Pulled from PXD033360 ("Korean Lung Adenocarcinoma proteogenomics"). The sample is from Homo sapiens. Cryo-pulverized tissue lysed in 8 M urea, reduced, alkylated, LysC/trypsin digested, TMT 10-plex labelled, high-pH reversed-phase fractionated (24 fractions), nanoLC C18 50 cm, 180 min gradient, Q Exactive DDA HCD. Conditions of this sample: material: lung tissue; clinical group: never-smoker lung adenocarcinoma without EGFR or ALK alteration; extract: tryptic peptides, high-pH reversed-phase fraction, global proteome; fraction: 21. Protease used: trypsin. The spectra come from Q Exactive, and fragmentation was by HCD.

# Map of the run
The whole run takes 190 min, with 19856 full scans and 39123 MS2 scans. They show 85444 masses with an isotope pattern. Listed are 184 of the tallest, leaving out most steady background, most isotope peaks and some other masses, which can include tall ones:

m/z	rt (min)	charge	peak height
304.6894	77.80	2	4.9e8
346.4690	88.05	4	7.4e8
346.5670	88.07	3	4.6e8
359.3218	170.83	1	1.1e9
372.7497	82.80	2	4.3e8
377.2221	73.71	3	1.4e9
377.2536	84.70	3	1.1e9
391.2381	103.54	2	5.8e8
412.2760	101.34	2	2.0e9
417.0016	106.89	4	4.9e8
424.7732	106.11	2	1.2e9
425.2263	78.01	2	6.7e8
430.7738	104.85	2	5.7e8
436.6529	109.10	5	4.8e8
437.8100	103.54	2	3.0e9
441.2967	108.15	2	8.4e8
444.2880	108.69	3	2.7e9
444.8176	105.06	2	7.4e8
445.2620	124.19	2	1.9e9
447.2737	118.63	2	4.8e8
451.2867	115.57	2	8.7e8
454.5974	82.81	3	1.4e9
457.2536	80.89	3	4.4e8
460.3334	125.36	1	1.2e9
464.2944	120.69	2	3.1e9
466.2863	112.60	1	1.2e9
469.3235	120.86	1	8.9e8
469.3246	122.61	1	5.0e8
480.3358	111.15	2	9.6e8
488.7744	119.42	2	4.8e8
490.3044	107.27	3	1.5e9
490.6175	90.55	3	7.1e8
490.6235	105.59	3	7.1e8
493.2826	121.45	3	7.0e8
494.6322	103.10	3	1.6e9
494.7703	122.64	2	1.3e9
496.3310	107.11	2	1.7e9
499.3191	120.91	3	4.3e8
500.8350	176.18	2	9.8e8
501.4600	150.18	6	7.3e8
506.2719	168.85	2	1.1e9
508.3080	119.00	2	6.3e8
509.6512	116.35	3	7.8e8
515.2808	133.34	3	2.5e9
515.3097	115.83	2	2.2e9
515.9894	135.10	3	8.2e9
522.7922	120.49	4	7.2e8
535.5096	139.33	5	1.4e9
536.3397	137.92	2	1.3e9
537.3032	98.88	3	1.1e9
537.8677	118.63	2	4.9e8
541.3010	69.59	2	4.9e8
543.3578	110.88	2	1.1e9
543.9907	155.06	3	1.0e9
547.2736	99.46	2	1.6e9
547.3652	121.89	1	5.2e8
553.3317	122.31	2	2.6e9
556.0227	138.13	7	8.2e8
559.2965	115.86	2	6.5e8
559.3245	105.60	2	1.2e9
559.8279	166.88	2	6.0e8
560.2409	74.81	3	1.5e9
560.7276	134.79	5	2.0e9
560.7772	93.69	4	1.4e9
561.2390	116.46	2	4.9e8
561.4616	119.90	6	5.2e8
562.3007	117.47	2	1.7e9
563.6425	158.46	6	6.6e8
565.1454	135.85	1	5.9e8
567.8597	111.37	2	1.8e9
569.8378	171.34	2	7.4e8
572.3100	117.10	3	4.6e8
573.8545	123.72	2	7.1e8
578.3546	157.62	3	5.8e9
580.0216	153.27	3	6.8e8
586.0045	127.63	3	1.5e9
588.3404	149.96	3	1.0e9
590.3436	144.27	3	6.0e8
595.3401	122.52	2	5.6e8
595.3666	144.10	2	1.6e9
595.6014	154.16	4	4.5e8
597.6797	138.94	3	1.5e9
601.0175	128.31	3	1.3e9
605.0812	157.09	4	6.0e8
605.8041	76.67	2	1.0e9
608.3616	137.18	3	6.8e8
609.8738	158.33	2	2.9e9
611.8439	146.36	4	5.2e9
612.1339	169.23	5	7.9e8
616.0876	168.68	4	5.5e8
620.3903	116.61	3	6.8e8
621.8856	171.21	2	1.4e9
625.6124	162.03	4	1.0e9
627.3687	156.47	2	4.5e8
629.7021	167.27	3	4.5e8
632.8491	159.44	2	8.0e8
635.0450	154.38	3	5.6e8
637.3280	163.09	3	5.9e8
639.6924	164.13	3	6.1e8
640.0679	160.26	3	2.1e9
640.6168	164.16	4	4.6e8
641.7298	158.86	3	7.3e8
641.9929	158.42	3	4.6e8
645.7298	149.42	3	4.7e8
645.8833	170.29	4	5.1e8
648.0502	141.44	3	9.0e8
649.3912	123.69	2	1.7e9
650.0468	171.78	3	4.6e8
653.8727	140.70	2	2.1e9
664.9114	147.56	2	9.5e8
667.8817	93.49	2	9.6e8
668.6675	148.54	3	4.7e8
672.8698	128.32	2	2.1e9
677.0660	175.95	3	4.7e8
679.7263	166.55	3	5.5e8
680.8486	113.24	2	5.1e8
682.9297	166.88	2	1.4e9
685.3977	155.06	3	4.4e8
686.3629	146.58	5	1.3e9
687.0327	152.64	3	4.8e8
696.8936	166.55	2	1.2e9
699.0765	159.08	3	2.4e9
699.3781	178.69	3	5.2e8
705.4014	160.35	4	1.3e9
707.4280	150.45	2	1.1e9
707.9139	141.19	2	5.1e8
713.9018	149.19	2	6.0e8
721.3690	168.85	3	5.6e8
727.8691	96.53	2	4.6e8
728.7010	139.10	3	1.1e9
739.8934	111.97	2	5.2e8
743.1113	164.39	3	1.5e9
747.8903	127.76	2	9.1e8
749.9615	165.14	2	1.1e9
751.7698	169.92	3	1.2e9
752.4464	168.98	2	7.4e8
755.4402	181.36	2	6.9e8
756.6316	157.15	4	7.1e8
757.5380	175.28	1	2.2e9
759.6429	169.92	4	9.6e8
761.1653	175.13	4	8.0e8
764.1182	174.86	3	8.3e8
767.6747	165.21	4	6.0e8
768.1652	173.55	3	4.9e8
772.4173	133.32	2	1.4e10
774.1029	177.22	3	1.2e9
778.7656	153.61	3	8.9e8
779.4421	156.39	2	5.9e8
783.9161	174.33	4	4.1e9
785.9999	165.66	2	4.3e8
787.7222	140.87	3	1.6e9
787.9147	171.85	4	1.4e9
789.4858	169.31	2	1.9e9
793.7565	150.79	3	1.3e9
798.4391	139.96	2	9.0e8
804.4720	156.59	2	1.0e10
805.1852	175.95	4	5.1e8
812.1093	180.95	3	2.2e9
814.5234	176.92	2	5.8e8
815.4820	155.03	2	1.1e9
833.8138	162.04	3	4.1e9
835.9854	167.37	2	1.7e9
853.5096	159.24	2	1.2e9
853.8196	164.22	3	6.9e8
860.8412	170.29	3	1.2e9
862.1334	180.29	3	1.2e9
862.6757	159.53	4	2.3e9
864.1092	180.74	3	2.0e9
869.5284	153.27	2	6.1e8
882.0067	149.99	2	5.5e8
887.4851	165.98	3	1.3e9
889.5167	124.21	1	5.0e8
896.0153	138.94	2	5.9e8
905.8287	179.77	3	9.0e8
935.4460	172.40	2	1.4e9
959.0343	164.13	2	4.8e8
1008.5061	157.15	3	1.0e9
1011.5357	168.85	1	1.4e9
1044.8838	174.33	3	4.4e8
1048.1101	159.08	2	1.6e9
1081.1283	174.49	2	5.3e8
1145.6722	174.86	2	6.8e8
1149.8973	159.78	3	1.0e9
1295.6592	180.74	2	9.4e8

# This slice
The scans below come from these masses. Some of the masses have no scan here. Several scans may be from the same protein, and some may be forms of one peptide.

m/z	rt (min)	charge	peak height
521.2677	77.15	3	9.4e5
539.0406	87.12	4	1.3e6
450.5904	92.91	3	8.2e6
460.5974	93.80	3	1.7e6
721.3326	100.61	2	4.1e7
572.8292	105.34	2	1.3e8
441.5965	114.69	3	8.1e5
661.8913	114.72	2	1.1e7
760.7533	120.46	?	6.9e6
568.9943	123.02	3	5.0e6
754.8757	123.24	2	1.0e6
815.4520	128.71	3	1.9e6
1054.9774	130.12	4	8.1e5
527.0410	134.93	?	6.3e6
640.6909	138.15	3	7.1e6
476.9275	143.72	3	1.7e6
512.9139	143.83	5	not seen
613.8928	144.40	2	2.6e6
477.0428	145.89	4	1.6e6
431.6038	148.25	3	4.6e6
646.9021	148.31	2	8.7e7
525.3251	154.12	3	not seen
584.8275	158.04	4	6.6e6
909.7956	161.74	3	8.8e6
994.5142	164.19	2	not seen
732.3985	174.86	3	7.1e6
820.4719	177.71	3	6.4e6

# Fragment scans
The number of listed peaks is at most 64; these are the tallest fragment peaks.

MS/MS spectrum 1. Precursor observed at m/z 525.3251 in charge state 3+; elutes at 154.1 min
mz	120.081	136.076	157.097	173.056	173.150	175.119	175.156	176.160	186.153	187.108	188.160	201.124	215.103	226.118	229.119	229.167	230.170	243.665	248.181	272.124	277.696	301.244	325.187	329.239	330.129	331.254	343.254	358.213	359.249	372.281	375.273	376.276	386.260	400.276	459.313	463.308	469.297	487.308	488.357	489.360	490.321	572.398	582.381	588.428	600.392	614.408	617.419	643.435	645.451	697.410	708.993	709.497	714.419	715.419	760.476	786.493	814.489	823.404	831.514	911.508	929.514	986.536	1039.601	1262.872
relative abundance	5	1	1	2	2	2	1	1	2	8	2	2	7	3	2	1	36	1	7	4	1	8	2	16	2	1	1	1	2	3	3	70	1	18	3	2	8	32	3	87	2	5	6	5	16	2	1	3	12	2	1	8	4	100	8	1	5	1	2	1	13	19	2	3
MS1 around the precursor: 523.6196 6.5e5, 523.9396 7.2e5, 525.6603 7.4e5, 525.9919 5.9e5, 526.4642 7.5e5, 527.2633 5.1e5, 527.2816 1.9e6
What each peak is:
715.419 b5
489.360 y2
376.276 y1
230.170 tag ion
487.308 b3
986.536 b8
400.276 b2
329.239 b1
600.392 b4
929.514 b7
645.451 y4
301.244 a1
469.297 b3-H2O
187.108 int DV-CO
760.476 y5
215.103 int DV
582.381 b4-H2O
814.489 b6
588.428 y3
572.398 a4
272.124 int VDG
459.313 a3
372.281 a2
229.119 int LD
359.249 y1-NH3
697.410 b5-H2O
330.129 int DVD
201.124 int SL
173.056 int DG
911.508 b7-H2O
786.493 a6
157.097 int GV
Peptide: (+229.16)-VASLDVDGVIK(+229.16)
Match probability: 99%
Source protein: WD repeat-containing protein 91 (WDR91, A4D1P6)

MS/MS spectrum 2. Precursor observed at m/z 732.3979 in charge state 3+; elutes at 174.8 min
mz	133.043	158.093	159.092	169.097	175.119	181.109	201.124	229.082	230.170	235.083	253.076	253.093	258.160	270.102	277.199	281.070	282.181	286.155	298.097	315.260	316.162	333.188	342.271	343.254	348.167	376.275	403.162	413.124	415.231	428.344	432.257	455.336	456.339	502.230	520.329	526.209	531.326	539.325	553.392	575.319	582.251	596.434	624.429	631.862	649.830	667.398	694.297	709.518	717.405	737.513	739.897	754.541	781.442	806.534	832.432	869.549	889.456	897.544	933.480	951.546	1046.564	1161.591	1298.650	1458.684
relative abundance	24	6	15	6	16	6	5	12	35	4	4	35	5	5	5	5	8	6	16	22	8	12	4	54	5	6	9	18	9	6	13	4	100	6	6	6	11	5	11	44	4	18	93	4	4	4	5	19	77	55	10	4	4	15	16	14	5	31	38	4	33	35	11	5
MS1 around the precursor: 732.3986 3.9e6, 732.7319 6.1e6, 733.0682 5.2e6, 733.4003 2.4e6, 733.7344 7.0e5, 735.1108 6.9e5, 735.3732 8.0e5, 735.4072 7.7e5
What each peak is:
456.339 b2
624.429 b4
717.405 y6
737.513 b5
343.254 b1
575.319 b8 2+
933.480 y8
230.170 tag ion
1161.591 y10
253.093 int HD
1046.564 y9
897.544 b6
133.043 Imm-C(cam)
315.260 a1
709.518 a5
413.124 int C(+57.02)HD
596.434 a4
298.097 int C(+57.02)H
832.432 y7
175.119 y1
159.092 Imm-W
869.549 a6
432.257 y4
333.188 y3
1298.650 y11
531.326 y5
553.392 b3
739.897 b11 2+
415.231 y4-NH3
403.162 int TDW
316.162 y3-NH3
282.181 int LPA
169.097 int PA
502.230 int TDWV
158.093 y1-NH3
526.209 int LC(+57.02)HD
428.344 a2
286.155 int WV
270.102 int C(+57.02)H-CO
258.160 int WV-CO
694.297 int PALC(+57.02)HD
1458.684 y12
631.862 b9 2+
649.830 y11 2+
Peptide: (+229.16)-ILPALC(+57.02)HDITDWVVGTR
Match probability: 99%
Source protein: Dynein axonemal assembly factor 5 (DNAAF5, Q86Y56)

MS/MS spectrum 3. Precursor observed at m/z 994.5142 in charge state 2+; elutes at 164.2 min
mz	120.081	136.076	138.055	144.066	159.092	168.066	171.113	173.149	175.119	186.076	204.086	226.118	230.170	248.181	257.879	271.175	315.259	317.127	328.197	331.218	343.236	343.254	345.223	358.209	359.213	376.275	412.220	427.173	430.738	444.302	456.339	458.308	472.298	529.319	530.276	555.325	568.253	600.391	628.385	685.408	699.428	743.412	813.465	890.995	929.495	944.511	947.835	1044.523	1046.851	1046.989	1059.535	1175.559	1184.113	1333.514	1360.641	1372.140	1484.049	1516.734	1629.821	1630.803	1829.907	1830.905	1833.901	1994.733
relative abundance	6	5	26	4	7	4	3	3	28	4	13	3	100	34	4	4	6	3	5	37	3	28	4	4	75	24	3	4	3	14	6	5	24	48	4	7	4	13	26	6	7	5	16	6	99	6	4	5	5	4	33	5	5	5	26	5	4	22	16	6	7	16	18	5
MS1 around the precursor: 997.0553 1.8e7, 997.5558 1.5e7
What each peak is:
230.170 tag ion
929.495 y8
359.213 b1
529.319 b3
331.218 a1
1059.535 b8
175.119 y1
1360.641 y12
628.385 b4
472.298 b2
1516.734 y14
813.465 b6
1629.821 y15
444.302 a2
600.391 a4
555.325 y5-NH3
159.092 Imm-W
685.408 b5
944.511 b7
328.197 y3-NH3
458.308 y4
743.412 y7
1044.523 y9
1175.559 y10
271.175 y2-NH3
345.223 y3
171.113 int LG
317.127 int GQM
Peptide: (+229.16)-ELGVGQMDWGNNLGLR
Match probability: 99%
Source protein: 182 kDa tankyrase-1-binding protein (TNKS1BP1, Q9C0C2)

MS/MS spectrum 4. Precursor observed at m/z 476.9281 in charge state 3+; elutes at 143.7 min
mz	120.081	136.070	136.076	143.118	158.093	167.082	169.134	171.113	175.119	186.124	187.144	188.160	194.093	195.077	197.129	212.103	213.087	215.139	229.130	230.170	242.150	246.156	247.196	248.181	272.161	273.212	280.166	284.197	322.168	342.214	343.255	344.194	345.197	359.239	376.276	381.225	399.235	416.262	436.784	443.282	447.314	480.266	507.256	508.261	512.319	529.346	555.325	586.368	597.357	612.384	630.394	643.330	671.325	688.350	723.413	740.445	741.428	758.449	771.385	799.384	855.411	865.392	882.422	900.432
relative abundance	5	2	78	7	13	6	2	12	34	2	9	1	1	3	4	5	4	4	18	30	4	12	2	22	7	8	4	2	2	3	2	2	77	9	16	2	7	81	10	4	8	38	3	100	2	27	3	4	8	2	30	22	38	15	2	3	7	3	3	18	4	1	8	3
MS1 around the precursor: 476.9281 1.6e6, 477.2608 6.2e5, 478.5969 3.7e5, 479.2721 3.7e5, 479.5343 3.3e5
What each peak is:
508.261 b2
416.262 y4
136.076 Imm-Y
345.197 b1
671.325 b3
480.266 a2
175.119 y1
630.394 y6
230.170 tag ion
529.346 y5
643.330 a3
229.130 y2-NH3
799.384 b4
158.093 y1-NH3
171.113 int LG
246.156 y2
187.144 int TL-CO
359.239 y3
882.422 b5-H2O
741.428 y7-NH3
143.118 int LG-CO
399.235 y4-NH3
272.161 int TLG
242.150 int GLA
215.139 int TL
197.129 int TL-H2O
771.385 a4
342.214 y3-NH3
900.432 b5
740.445 y7-H2O
758.449 y7
612.384 y6-H2O
284.197 int LGL
512.319 y5-NH3
Peptide: (+229.16)-DYYQTLGLAR
Match probability: 99%
Source protein: DnaJ homolog subfamily B member 1 (DNAJB1, P25685)

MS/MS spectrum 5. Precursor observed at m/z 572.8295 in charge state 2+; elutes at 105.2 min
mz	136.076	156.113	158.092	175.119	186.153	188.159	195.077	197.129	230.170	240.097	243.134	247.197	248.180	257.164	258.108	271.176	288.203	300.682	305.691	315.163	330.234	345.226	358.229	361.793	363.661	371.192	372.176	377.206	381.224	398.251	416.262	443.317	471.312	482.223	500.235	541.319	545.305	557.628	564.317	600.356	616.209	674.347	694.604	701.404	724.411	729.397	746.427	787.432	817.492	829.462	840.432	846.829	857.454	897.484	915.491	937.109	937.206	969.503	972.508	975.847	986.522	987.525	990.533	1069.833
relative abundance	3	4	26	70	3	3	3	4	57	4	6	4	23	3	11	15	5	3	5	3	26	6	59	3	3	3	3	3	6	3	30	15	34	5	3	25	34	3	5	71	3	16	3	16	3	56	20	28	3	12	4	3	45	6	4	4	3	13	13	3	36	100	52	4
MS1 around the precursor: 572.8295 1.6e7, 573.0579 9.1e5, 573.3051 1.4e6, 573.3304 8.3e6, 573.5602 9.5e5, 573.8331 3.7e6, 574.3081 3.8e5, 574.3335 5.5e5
What each peak is:
600.356 b3
175.119 y1
358.229 b1
230.170 tag ion
729.397 b4
857.454 b5
545.305 y4
471.312 b2
416.262 y3
787.432 y6
330.234 a1
158.092 y1-NH3
674.347 y5
701.404 a4
271.176 y2-NH3
443.317 a2
829.462 a5
258.108 int EQ
243.134 int LE
288.203 y2
564.317 p-NH3 2+
240.097 int EQ-H2O
840.432 b5-NH3
500.235 int LEEQ
398.251 y3-H2O
372.176 int LEE
371.192 int EQL
Peptide: (+229.16)-QLEEQLR
Match probability: 99%
Source protein: Isoform 3 of Tropomyosin alpha-1 chain (TPM1, P09493-3) (or a close relative)

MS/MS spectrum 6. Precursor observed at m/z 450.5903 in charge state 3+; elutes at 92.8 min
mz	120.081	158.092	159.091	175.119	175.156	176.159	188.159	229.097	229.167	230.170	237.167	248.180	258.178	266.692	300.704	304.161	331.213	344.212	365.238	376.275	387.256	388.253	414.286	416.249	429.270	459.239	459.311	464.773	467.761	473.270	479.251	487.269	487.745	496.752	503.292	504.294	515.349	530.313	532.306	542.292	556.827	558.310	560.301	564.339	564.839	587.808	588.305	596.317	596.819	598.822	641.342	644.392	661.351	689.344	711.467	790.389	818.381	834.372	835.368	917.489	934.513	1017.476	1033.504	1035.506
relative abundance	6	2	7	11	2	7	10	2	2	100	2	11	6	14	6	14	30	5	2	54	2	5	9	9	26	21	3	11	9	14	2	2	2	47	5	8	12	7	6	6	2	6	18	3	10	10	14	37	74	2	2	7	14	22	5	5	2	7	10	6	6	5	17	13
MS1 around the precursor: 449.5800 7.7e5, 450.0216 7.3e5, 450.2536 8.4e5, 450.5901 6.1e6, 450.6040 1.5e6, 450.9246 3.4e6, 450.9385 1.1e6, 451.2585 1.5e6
What each peak is:
230.170 tag ion
376.275 y1
331.213 y3 2+
689.344 b4
560.301 b3
661.351 a4
473.270 b2
266.692 y2 2+
515.349 y2-NH3
416.249 b1
467.761 y6 2+
159.091 Imm-W
644.392 y3-NH3
258.178 y2-NH3 2+
532.306 a3
542.292 b3-H2O
934.513 y6
917.489 y6-NH3
790.389 a5
388.253 a1
487.745 b6 2+
818.381 b5
Peptide: (+229.16)-WGSEERK(+229.16)
Match probability: 99%
Source protein: Galectin-4 (LGALS4, P56470)

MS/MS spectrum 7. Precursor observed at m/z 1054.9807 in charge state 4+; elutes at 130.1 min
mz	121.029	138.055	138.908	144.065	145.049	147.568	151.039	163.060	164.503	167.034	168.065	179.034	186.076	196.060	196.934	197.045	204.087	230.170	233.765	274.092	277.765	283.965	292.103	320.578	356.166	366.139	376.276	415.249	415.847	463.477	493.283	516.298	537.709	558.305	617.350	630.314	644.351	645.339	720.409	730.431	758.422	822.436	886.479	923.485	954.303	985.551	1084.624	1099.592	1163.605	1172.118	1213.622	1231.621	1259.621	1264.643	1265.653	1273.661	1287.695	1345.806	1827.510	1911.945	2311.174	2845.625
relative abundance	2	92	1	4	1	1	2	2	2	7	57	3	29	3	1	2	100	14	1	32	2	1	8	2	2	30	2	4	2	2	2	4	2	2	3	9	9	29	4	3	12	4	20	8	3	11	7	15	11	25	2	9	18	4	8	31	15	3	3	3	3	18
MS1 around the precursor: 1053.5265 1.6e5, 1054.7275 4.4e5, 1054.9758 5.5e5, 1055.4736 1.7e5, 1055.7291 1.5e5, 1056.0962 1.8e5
What each peak is:
204.087 HexNAc
138.055 HexNAc fragment
168.065 HexNAc-2H2O
274.092 NeuAc-H2O
1273.661 Y1 2+
366.139 HexHexNAc
645.339 b4
186.076 HexNAc-H2O
1172.118 Y0 2+
886.479 b6
1259.621 b9
1099.592 b8
230.170 tag ion
758.422 b5
985.551 b7
1231.621 a9
292.103 NeuAc
1084.624 y8
144.065 HexNAc fragment
415.249 b2
516.298 b3
720.409 y4
1911.945 y15-NH3
730.431 a5
376.276 y1
Peptide: (+229.16)-GQTEIQVNC(+57.02)PPAVTEN(+1872.65)K(+229.16) picked at isotope +1
Match probability: 90%
Source protein: Synaptophysin-like protein 1 (SYPL1, Q16563)

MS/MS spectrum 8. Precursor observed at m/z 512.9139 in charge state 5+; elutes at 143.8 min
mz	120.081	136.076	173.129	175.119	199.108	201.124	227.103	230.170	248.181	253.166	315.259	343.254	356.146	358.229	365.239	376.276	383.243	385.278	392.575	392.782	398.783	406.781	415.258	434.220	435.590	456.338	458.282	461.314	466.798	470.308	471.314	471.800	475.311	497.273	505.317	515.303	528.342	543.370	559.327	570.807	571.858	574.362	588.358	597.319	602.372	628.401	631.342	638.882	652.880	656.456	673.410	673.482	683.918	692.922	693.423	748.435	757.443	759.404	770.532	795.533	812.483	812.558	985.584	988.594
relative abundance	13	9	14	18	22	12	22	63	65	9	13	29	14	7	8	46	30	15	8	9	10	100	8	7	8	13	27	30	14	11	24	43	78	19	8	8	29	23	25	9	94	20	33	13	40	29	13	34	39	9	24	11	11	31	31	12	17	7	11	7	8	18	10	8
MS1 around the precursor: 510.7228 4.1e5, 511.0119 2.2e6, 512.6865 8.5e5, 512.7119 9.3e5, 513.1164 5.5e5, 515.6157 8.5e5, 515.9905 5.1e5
What each peak is:
406.781 b5 2+
571.858 y8 2+
475.311 b6 2+
230.170 tag ion
376.276 y1
471.800 y6 2+
602.372 y3
652.880 b9 2+
588.358 b8 2+
693.423 y10 2+ isotope
692.922 y10 2+
343.254 b1
528.342 y7 2+
628.401 y9 2+
673.410 y4
543.370 b3
227.103 int PE
199.108 int PE-CO
812.558 b5
757.443 y11 2+
356.146 int PEE
466.798 b6-NH3 2+
173.129 int LS-CO
315.259 a1
456.338 b2
201.124 int LS
748.435 y11-H2O 2+
470.308 int LSIR
683.918 y10-H2O 2+
656.456 b4
253.166 y2 2+
415.258 y5 2+
392.575 b8 3+
505.317 y2
812.483 y5-NH3
435.590 b9 3+
795.533 b5-NH3
Peptide: (+229.16)-LLSIRHPEELSLLRAPEK(+229.16) picked at isotope +1
Match probability: 99%
Source protein: Fermitin family homolog 3 (FERMT3, Q86UX7)

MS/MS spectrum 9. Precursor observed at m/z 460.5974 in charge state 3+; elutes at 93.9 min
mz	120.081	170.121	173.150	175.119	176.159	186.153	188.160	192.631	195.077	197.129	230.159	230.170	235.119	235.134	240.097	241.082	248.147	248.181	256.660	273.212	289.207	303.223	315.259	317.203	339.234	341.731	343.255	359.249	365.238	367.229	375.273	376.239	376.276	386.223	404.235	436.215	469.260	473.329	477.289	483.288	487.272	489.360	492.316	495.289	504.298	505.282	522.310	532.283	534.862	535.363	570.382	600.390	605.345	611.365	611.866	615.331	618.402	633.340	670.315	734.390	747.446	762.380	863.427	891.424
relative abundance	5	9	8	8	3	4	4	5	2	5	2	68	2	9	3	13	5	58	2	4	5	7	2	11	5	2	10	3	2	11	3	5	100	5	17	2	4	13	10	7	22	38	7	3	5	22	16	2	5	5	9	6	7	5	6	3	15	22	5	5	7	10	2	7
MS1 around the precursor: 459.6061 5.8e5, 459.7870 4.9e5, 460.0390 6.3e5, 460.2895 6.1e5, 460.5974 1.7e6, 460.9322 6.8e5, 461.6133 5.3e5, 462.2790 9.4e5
What each peak is:
376.276 y1
230.170 tag ion
489.360 y2
505.282 b3
633.340 b4
487.272 b3-H2O
404.235 b2
618.402 y3
317.203 b1
762.380 b5
477.289 a3
891.424 b6
747.446 y4
605.345 a4
600.390 y3-H2O
289.207 a1
386.223 b2-H2O
734.390 a5
376.239 a2
359.249 y1-NH3
615.331 b4-H2O
863.427 a6
Peptide: (+229.16)-SSTQEEIK(+229.16)
Match probability: 99%
Source protein: Cofilin-2 (CFL2, Q9Y281)

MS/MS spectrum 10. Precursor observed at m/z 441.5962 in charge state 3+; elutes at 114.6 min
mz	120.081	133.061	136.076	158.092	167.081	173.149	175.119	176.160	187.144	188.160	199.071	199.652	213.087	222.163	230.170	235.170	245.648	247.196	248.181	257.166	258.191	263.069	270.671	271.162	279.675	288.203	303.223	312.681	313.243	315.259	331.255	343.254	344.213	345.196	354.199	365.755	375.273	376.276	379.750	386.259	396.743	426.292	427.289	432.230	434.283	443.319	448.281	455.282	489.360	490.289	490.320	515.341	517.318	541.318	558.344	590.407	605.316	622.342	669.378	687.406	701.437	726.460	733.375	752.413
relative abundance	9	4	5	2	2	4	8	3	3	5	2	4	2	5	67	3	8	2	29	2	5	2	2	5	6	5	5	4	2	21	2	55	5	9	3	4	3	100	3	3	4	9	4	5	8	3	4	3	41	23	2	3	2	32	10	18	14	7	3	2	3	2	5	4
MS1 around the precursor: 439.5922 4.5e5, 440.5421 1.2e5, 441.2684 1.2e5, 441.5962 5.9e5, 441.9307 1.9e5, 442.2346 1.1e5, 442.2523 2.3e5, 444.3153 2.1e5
What each peak is:
376.276 y1
230.170 tag ion
343.254 b1
489.360 y2
541.318 b3-CH4SO
490.289 b2
315.259 a1
590.407 y3
605.316 b3
426.292 b2-CH4SO
733.375 b4
669.378 b4-CH4SO
701.437 y4-NH3
263.069 int M(+15.99)D
Peptide: (+229.16)-IM(+15.99)DQTLK(+229.16)
Match probability: 99%
Source protein: Isoform 3 of Tropomyosin alpha-1 chain (TPM1, P09493-3) (or a close relative)

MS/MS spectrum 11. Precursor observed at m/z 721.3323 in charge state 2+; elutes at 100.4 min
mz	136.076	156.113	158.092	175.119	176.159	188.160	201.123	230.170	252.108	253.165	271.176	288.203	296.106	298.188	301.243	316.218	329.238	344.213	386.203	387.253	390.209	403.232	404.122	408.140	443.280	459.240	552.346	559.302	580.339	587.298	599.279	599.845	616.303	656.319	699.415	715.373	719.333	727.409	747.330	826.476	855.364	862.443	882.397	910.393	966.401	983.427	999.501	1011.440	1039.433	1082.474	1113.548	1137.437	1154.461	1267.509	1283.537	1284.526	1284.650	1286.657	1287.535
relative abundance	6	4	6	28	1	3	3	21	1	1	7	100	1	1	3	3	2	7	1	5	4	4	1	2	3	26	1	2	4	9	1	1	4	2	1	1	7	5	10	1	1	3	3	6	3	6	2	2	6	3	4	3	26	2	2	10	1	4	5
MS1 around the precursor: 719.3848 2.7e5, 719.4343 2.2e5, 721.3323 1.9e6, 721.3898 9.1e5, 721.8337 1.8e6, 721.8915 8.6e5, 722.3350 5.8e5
What each peak is:
288.203 y2
175.119 y1
1154.461 b7
459.240 b2
230.170 tag ion
747.330 b4
587.298 b3
271.176 y2-NH3
719.333 a4
344.213 b1
1039.433 b6
983.427 y7
136.076 Imm-Y
158.092 y1-NH3
910.393 b5
403.232 y3
882.397 a5
1137.437 b7-NH3
966.401 y7-NH3
316.218 a1
408.140 int YED
1011.440 a6
559.302 a3
855.364 y6
404.122 int DQC(+57.02)
386.203 y3-NH3
Peptide: (+229.16)-NDQC(+57.02)YEDIR
Match probability: 99%
Source protein: Coronin-1B (CORO1B, Q9BR76)
Looks chimeric with: (+229.16)-VNHFVPEAGSR, 2+, precursor 721.39. Ions: y4 390.209, b2 443.280, b3 580.339, y6 616.303, y7 715.373, b4 727.409, b5 826.476, y8 862.443, y9 999.501, y10 1113.548

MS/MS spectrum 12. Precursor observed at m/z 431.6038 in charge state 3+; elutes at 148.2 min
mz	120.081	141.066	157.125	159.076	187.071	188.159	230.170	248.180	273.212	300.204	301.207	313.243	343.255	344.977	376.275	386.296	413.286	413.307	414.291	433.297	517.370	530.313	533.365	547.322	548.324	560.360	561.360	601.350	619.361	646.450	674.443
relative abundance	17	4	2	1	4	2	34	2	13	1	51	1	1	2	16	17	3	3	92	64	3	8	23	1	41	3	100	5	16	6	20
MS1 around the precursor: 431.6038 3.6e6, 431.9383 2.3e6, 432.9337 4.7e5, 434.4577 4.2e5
What each peak is:
561.360 b3
414.291 b2
433.297 y2
301.207 b1
548.324 y3
230.170 tag ion
533.365 a3
674.443 b4
120.081 Imm-F
386.296 a2
619.361 y4
376.275 y1
273.212 a1
530.313 y3-H2O
646.450 a4
601.350 y4-H2O
187.071 int AD
159.076 int AD-CO
Peptide: (+229.16)-AIFLADGK(+229.16)
Match probability: 99%
Source protein: Coronin-1B (CORO1B, Q9BR76)

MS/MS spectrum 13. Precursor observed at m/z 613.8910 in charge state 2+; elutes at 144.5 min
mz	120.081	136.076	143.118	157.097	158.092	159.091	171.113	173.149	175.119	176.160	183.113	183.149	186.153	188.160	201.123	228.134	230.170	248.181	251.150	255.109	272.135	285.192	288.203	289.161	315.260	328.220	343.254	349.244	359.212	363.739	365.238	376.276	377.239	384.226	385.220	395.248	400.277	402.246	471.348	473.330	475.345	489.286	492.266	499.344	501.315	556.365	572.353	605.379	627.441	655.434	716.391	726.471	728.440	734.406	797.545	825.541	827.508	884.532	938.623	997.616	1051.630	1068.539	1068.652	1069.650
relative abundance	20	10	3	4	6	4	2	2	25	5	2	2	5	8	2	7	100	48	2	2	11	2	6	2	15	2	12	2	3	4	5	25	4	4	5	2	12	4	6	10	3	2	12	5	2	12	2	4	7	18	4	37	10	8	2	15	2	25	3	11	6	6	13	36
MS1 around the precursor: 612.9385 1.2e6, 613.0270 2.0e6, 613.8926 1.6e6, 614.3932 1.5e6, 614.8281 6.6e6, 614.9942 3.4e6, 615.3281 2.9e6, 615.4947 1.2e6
What each peak is:
230.170 tag ion
726.471 b6
175.119 y1
884.532 y9
655.434 b5
825.541 b7
315.260 a1
556.365 b4
400.277 b2
343.254 b1
272.135 y2-NH3
728.440 y7
627.441 a5
228.134 int GVA
471.348 a3
158.092 y1-NH3
385.220 y3-NH3
499.344 b3
605.379 p-NH3 2+
402.246 y3
938.623 b8
572.353 y5
289.161 y2
827.508 y8
501.315 y4
797.545 a7
Peptide: (+229.16)-IGVGVAVLNR
Match probability: 99%
Source protein: Kelch-like ECH-associated protein 1 (KEAP1, Q14145)

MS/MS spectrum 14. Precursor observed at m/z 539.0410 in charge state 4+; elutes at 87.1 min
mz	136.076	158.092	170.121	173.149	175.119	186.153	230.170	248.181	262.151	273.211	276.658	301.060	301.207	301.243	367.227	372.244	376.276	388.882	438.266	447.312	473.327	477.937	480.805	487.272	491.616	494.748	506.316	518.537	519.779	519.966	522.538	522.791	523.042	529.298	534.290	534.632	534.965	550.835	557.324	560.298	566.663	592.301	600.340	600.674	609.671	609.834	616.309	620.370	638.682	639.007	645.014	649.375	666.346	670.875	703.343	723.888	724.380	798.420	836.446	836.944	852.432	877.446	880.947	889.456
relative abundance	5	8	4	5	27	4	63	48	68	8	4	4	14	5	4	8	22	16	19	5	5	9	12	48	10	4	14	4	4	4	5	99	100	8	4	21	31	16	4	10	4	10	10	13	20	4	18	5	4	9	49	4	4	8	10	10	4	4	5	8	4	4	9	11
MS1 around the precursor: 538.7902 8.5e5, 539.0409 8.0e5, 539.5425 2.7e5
What each peak is:
523.042 p-CH4SO 4+ isotope
522.791 p-CH4SO 4+
262.151 y2
230.170 tag ion
487.272 b3
175.119 y1
616.309 b4
301.207 b1
480.805 y6 2+
703.343 b5
273.211 a1
372.244 b2
158.092 y1-NH3
534.290 p-H2O 4+
494.748 b7 2+
Peptide: (+229.16)-AADESERGM(+15.99)K(+229.16)VIESR picked at isotope +1
Match probability: 99%
Source protein: Isoform 3 of Tropomyosin alpha-1 chain (TPM1, P09493-3) (or a close relative)

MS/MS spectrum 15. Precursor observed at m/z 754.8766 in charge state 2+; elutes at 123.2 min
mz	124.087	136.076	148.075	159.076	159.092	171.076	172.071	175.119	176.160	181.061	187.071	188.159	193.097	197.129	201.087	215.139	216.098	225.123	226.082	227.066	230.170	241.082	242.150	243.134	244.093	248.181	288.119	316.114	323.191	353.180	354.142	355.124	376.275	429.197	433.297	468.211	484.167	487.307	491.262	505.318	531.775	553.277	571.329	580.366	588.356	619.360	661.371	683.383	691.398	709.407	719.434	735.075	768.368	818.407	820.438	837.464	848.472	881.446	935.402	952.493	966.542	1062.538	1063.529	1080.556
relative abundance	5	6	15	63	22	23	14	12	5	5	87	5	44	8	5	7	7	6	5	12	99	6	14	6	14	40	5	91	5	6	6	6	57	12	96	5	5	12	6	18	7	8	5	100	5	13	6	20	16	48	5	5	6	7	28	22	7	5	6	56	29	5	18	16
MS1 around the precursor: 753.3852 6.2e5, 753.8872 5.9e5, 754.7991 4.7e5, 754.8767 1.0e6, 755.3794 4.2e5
What each peak is:
580.366 y3
230.170 tag ion
433.297 y2
316.114 b3
187.071 b2
159.076 a2
376.275 y1
952.493 y6
709.407 y4
820.438 y5-NH3
837.464 y5
1063.529 y7-NH3
1080.556 y7
691.398 y4-H2O
244.093 int QD
242.150 int LQ
429.197 b4
531.775 y7-H2O 2+
215.139 int EL-CO
216.098 int QD-CO
225.123 int EL-H2O
243.134 int EL
288.119 a3
201.087 int AE
1062.538 y7-H2O
Peptide: DAELQDQEFGK(+229.16)
Match probability: 99%
Source protein: 182 kDa tankyrase-1-binding protein (TNKS1BP1, Q9C0C2)

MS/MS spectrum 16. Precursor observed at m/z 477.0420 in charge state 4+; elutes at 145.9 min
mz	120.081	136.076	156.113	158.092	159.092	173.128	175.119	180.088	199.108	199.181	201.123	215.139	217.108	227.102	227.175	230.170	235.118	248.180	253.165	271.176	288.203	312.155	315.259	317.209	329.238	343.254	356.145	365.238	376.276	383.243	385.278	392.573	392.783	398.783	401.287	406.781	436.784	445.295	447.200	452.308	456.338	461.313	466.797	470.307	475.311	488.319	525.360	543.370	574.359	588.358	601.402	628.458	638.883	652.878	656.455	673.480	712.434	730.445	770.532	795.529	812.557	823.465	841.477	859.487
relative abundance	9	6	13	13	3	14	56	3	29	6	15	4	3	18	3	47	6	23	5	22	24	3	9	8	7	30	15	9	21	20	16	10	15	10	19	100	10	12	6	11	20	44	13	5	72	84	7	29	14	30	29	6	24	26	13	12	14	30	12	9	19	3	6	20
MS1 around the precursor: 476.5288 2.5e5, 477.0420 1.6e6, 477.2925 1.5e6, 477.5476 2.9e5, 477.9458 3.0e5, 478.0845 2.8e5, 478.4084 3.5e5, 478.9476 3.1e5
What each peak is:
406.781 b5 2+
488.319 y4
475.311 b6 2+
175.119 y1
230.170 tag ion
730.445 y6
588.358 b8 2+
343.254 b1
543.370 b3
199.108 int PE-CO
601.402 y5
652.878 b9 2+
288.203 y2
271.176 y2-NH3
456.338 b2
859.487 y7
401.287 y3
812.557 b5
227.102 int PE
201.123 int LS
356.145 int PEE
712.434 y6-H2O
173.128 int LS-CO
656.455 b4
466.797 b6-NH3 2+
158.092 y1-NH3
392.573 b8 3+
315.259 a1
795.529 b5-NH3
317.209 b6 3+
525.360 b3-H2O
199.181 int LL-CO
628.458 a4
841.477 y7-H2O
235.118 int HP
470.307 y4-H2O
227.175 int LL
Peptide: (+229.16)-LLSIRHPEELSLLR
Match probability: 99%
Source protein: Fermitin family homolog 3 (FERMT3, Q86UX7)

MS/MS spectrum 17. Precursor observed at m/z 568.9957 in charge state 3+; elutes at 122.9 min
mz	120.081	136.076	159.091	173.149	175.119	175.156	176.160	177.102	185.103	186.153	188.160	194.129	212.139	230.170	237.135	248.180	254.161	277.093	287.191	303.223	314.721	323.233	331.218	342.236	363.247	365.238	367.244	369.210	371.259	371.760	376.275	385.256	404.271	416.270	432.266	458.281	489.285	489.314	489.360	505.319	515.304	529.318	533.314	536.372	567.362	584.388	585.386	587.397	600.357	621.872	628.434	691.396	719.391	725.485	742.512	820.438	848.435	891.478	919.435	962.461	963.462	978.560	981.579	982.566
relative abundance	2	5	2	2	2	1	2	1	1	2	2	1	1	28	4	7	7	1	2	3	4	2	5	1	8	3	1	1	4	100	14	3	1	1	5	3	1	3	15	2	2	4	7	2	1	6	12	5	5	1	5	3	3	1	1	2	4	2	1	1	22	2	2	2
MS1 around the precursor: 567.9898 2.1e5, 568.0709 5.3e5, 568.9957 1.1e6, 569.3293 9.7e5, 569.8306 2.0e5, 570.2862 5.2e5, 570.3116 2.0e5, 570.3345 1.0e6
What each peak is:
371.760 y4 2+
230.170 tag ion
963.462 b6
489.360 y2
376.275 y1
363.247 y4-NH3 2+
254.161 int PR
533.314 b3
331.218 b1
432.266 b2
628.434 y3-NH3
848.435 b5
314.721 y3-NH3 2+
719.391 b4
303.223 a1
691.396 a4
820.438 a5
323.233 y3 2+
515.304 b3-H2O
505.319 a3
159.091 Imm-W
404.271 a2
725.485 y4-NH3
367.244 int PRL
742.512 y4
Peptide: (+229.16)-TTTWEDPRLK(+229.16)
Match probability: 99%
Source protein: E3 ubiquitin-protein ligase NEDD4-like (NEDD4L, Q96PU5) (or a close relative)

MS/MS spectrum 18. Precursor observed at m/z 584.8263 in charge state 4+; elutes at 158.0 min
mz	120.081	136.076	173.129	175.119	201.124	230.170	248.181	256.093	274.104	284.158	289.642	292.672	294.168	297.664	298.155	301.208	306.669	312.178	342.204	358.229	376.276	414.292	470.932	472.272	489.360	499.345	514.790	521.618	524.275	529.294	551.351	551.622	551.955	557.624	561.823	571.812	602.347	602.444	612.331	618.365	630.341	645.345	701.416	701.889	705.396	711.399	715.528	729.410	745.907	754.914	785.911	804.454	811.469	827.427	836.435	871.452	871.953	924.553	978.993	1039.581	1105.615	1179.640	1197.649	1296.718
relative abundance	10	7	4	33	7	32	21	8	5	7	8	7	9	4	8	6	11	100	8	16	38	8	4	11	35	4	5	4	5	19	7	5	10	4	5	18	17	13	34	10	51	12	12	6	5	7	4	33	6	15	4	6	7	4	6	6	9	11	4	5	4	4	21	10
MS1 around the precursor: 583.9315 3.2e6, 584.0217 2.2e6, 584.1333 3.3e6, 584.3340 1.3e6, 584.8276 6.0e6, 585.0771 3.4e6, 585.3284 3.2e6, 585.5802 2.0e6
What each peak is:
312.178 y2
630.341 b4
612.331 b4-H2O
175.119 y1
729.410 b5
230.170 tag ion
529.294 b3
602.347 a4
358.229 b1
754.914 y13 2+
701.416 a5
472.272 b2
618.365 y10 2+
294.168 y2-H2O
256.093 int GTD-H2O
201.124 int TV
711.399 b5-H2O
804.454 y14 2+
745.907 y13-H2O 2+
561.823 y9 2+
274.104 int GTD
173.129 int TV-CO
1105.615 y9-NH3
Peptide: (+229.16)-QNGTVVGTDIAELLLRDHR
Match probability: 99%
Source protein: Protein transport protein Sec16A (SEC16A, O15027)

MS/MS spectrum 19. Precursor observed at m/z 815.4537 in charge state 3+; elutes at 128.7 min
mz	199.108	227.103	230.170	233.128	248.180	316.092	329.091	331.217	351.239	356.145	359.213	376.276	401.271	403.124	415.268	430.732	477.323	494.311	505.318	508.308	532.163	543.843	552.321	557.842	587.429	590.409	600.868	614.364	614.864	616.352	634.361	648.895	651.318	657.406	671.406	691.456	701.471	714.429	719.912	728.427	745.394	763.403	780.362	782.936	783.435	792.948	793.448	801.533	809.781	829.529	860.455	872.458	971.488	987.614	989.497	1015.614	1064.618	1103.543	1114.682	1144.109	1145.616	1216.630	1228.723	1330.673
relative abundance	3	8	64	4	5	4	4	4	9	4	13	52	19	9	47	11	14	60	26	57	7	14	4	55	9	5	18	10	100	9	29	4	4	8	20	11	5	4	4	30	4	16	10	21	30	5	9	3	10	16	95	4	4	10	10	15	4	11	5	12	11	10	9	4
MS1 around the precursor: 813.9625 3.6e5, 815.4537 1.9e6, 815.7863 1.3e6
What each peak is:
614.864 b6 2+
860.455 y5
230.170 tag ion
508.308 b4 2+
557.842 b5 2+
376.276 y1
415.268 b3 2+
728.427 b8 2+
634.361 y3
505.318 y2
671.406 b7 2+
829.529 b3
763.403 y4
1015.614 b4
1103.543 y7
430.732 y5 2+
989.497 y6
1216.630 y8
987.614 a4
809.781 p-NH3 3+
351.239 b2 2+
587.429 b1
793.448 b9 2+ isotope
616.352 y3-H2O
1228.723 b6
227.103 int EP
792.948 b9 2+
701.471 b2
1114.682 b5
1330.673 y9
719.912 b8-NH3 2+
356.145 int EPE
971.488 y6-H2O
745.394 y4-H2O
801.533 a3
199.108 int EP-CO
Peptide: (+229.16)-K(+229.16)NQWVNLNEPEEEK(+229.16)
Match probability: 99%
Source protein: Protein transport protein Sec16A (SEC16A, O15027)

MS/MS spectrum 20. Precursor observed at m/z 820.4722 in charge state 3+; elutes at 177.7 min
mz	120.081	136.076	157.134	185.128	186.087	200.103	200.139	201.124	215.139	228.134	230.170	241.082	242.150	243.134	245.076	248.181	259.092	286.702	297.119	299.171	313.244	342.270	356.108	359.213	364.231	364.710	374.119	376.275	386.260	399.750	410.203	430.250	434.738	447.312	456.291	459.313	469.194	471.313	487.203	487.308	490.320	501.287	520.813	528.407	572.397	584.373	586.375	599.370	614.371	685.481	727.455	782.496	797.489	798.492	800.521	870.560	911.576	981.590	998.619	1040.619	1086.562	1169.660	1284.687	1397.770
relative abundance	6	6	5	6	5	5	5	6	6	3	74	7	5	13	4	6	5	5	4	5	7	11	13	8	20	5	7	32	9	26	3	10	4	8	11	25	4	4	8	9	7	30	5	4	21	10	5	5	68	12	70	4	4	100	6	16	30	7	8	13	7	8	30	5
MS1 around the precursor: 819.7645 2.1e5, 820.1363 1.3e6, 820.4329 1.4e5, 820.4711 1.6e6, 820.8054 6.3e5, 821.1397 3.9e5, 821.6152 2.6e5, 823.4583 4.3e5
What each peak is:
798.492 b6
230.170 tag ion
727.455 b5
614.371 b4
376.275 y1
501.287 b3
911.576 b7
1284.687 b10
459.313 y2-CH4SO
572.397 y3-CH4SO
870.560 y6-CH4SO
1040.619 b8
243.134 int LE
356.108 int EED-H2O
685.481 y4-CH4SO
430.250 b2
487.203 int LEED
1169.660 b9
359.213 b1
998.619 y7-CH4SO
241.082 int EE-H2O
374.119 int EED
185.128 int AL
215.139 int LE-CO
586.375 a4
200.139 int NL-CO
299.171 int ANL
200.103 int QA
242.150 int IQ
186.087 int AN
1397.770 b11
157.134 int AL-CO
259.092 int EE
245.076 int ED
228.134 int NL
Peptide: (+229.16)-EAALLALEEDIQANLIM(+15.99)K(+229.16)
Match probability: 90%
Source protein: ATPase family gene 2 protein homolog A (AFG2A, Q8NB90)

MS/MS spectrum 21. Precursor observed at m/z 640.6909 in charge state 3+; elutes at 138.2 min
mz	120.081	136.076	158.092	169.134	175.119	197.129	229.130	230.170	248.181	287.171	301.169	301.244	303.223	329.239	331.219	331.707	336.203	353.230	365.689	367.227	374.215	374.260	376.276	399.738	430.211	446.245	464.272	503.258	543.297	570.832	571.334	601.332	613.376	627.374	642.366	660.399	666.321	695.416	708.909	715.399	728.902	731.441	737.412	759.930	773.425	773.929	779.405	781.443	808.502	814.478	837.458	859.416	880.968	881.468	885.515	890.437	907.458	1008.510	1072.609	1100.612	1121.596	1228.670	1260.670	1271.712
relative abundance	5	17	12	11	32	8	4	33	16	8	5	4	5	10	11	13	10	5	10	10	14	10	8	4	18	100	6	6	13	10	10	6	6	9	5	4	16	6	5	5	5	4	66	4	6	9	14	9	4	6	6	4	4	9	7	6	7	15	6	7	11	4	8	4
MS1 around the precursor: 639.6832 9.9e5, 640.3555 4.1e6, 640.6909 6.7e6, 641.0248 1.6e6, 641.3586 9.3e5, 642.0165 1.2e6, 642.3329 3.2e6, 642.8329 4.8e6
What each peak is:
446.245 b2
737.412 y12 2+
230.170 tag ion
175.119 y1
136.076 Imm-Y
666.321 y5
1008.510 y8
779.405 y6
374.215 y3
543.297 b3
158.092 y1-NH3
169.134 int PV-CO
1121.596 y9
331.219 b1
571.334 b8 2+ isotope
570.832 b8 2+
773.929 b11 2+ isotope
781.443 b5-NH3
627.374 b9 2+
197.129 int PV
1260.670 y10-NH3
907.458 y7
503.258 y4
773.425 b11 2+
890.437 y7-NH3
837.458 b12 2+
695.416 int PVRLTQ
642.366 b4
728.902 y12-NH3 2+
708.909 b10 2+
353.230 int PVR
303.223 a1
399.738 b5 2+
229.130 y2-NH3
Peptide: (+229.16)-TDPVRLTQLYEQAR picked at isotope +1
Match probability: 99%
Source protein: Fermitin family homolog 3 (FERMT3, Q86UX7)

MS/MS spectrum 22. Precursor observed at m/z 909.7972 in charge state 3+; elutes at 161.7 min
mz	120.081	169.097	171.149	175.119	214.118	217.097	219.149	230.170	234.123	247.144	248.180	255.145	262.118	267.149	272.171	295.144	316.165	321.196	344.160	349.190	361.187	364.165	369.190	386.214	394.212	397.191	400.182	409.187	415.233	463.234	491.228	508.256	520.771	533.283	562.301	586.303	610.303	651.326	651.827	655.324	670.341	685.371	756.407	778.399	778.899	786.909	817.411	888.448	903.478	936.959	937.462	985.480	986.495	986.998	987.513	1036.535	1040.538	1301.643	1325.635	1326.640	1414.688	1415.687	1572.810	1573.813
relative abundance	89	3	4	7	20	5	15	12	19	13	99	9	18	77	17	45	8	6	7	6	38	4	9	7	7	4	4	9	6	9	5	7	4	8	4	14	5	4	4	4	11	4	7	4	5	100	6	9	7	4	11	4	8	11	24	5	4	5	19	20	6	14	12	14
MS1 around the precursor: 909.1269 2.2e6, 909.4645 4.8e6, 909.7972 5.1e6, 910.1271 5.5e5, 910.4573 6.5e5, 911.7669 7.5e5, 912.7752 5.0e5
What each peak is:
120.081 Imm-F
361.187 int FVN
987.513 y8
1326.640 y12-H2O isotope
1325.635 y12-H2O
272.171 y2
230.170 tag ion
670.341 y5
255.145 y2-NH3
369.190 y3-NH3
888.448 y7
533.283 y4
508.256 int FVNF
386.214 y3
175.119 y1
817.411 y6
400.182 int VGQD
Peptide: (+229.16)-FFVNFVVGQDPGSDVAFHFNPR picked at isotope +2
Match probability: 85%
Source protein: Galectin-4 (LGALS4, P56470)

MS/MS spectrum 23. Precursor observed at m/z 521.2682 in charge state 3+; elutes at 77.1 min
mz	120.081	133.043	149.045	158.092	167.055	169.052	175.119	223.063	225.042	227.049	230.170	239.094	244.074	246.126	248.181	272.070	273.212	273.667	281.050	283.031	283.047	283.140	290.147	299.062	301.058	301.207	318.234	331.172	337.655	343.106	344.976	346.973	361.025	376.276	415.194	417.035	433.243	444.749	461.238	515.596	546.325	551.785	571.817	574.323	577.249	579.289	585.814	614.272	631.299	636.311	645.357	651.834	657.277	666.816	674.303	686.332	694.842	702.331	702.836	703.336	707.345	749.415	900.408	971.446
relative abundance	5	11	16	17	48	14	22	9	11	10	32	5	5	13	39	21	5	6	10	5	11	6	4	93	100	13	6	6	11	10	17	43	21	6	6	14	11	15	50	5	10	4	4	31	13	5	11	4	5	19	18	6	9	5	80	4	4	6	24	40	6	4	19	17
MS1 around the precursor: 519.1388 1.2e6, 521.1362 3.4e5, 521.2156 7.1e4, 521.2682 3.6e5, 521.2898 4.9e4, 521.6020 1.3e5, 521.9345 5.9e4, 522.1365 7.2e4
What each peak is:
674.303 y6
461.238 b2
230.170 tag ion
574.323 b3
175.119 y1
900.408 y8-NH3
645.357 b4
971.446 y9-NH3
158.092 y1-NH3
444.749 b6 2+
301.207 b1
577.249 y5
433.243 a2
133.043 Imm-C(cam)
337.655 y6 2+
585.814 b9 2+
546.325 a3
657.277 y6-NH3
283.140 int PGQ
273.212 a1
515.596 p-NH3 3+
631.299 y11 2+
Peptide: (+229.16)-AC(+57.02)IASRPGQC(+57.02)GR
Match probability: 99%
Source protein: Small ribosomal subunit protein eS8 (RPS8, P62241)

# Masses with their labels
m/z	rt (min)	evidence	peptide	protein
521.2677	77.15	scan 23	(+229.16)-AC(+57.02)IASRPGQC(+57.02)GR	RPS8
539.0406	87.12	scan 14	(+229.16)-AADESERGM(+15.99)K(+229.16)VIESR picked at isotope +1	TPM1 (or a close relative)
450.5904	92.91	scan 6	(+229.16)-WGSEERK(+229.16)	LGALS4
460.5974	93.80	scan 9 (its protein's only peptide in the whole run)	(+229.16)-SSTQEEIK(+229.16)	CFL2 (rests on one peptide)
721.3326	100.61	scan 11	(+229.16)-NDQC(+57.02)YEDIR	CORO1B
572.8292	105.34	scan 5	(+229.16)-QLEEQLR	TPM1 (or a close relative)
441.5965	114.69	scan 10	(+229.16)-IM(+15.99)DQTLK(+229.16)	TPM1 (or a close relative)
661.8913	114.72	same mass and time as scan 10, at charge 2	(+229.16)-IM(+15.99)DQTLK(+229.16)	TPM1 (or a close relative)
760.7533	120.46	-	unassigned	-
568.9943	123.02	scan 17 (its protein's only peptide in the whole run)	(+229.16)-TTTWEDPRLK(+229.16)	NEDD4L (or a close relative) (rests on one peptide)
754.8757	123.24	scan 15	DAELQDQEFGK(+229.16)	TNKS1BP1
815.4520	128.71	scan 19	(+229.16)-K(+229.16)NQWVNLNEPEEEK(+229.16)	SEC16A
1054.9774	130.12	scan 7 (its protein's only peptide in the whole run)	(+229.16)-GQTEIQVNC(+57.02)PPAVTEN(+1872.65)K(+229.16) picked at isotope +1	SYPL1 (rests on one peptide)
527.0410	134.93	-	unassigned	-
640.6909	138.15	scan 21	(+229.16)-TDPVRLTQLYEQAR picked at isotope +1	FERMT3
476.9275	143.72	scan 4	(+229.16)-DYYQTLGLAR	DNAJB1
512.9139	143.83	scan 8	(+229.16)-LLSIRHPEELSLLRAPEK(+229.16) picked at isotope +1	FERMT3
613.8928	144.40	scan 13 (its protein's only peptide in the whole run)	(+229.16)-IGVGVAVLNR	KEAP1 (rests on one peptide)
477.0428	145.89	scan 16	(+229.16)-LLSIRHPEELSLLR	FERMT3
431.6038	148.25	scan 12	(+229.16)-AIFLADGK(+229.16)	CORO1B
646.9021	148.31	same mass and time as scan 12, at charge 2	(+229.16)-AIFLADGK(+229.16)	CORO1B
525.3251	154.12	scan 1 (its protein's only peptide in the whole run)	(+229.16)-VASLDVDGVIK(+229.16)	WDR91 (rests on one peptide)
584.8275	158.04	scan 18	(+229.16)-QNGTVVGTDIAELLLRDHR	SEC16A
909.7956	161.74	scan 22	(+229.16)-FFVNFVVGQDPGSDVAFHFNPR picked at isotope +2	LGALS4
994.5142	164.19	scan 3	(+229.16)-ELGVGQMDWGNNLGLR	TNKS1BP1
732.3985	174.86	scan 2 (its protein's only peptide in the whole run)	(+229.16)-ILPALC(+57.02)HDITDWVVGTR	DNAAF5 (rests on one peptide)
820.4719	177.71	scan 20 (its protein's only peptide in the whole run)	(+229.16)-EAALLALEEDIQANLIM(+15.99)K(+229.16)	AFG2A (rests on one peptide)

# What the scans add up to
- Scans 3 and 15: 2 peptides of 182 kDa tankyrase-1-binding protein (TNKS1BP1, Q9C0C2). These scans cover residues 859-869 and 1303-1318 of its 1729 residues.
- Scans 5, 10 and 14: 3 peptides of Isoform 3 of Tropomyosin alpha-1 chain (TPM1, P09493-3). These scans cover residues 119-133 and 192-205 of its 284 residues. Each could also come from a close relative.
- Scans 6 and 22: 2 peptides of Galectin-4 (LGALS4, P56470). These scans cover residues 46-67 and 84-90 of its 323 residues.
- Scans 8, 16 and 21: 3 peptides of Fermitin family homolog 3 (FERMT3, Q86UX7). These scans cover residues 130-147 and 263-276 of its 667 residues.
- Scans 11 and 12: 2 peptides of Coronin-1B (CORO1B, Q9BR76). These scans cover residues 22-30 and 226-233 of its 489 residues.
- Scans 18 and 19: 2 peptides of Protein transport protein Sec16A (SEC16A, O15027). These scans cover residues 1547-1565 and 2137-2150 of its 2357 residues.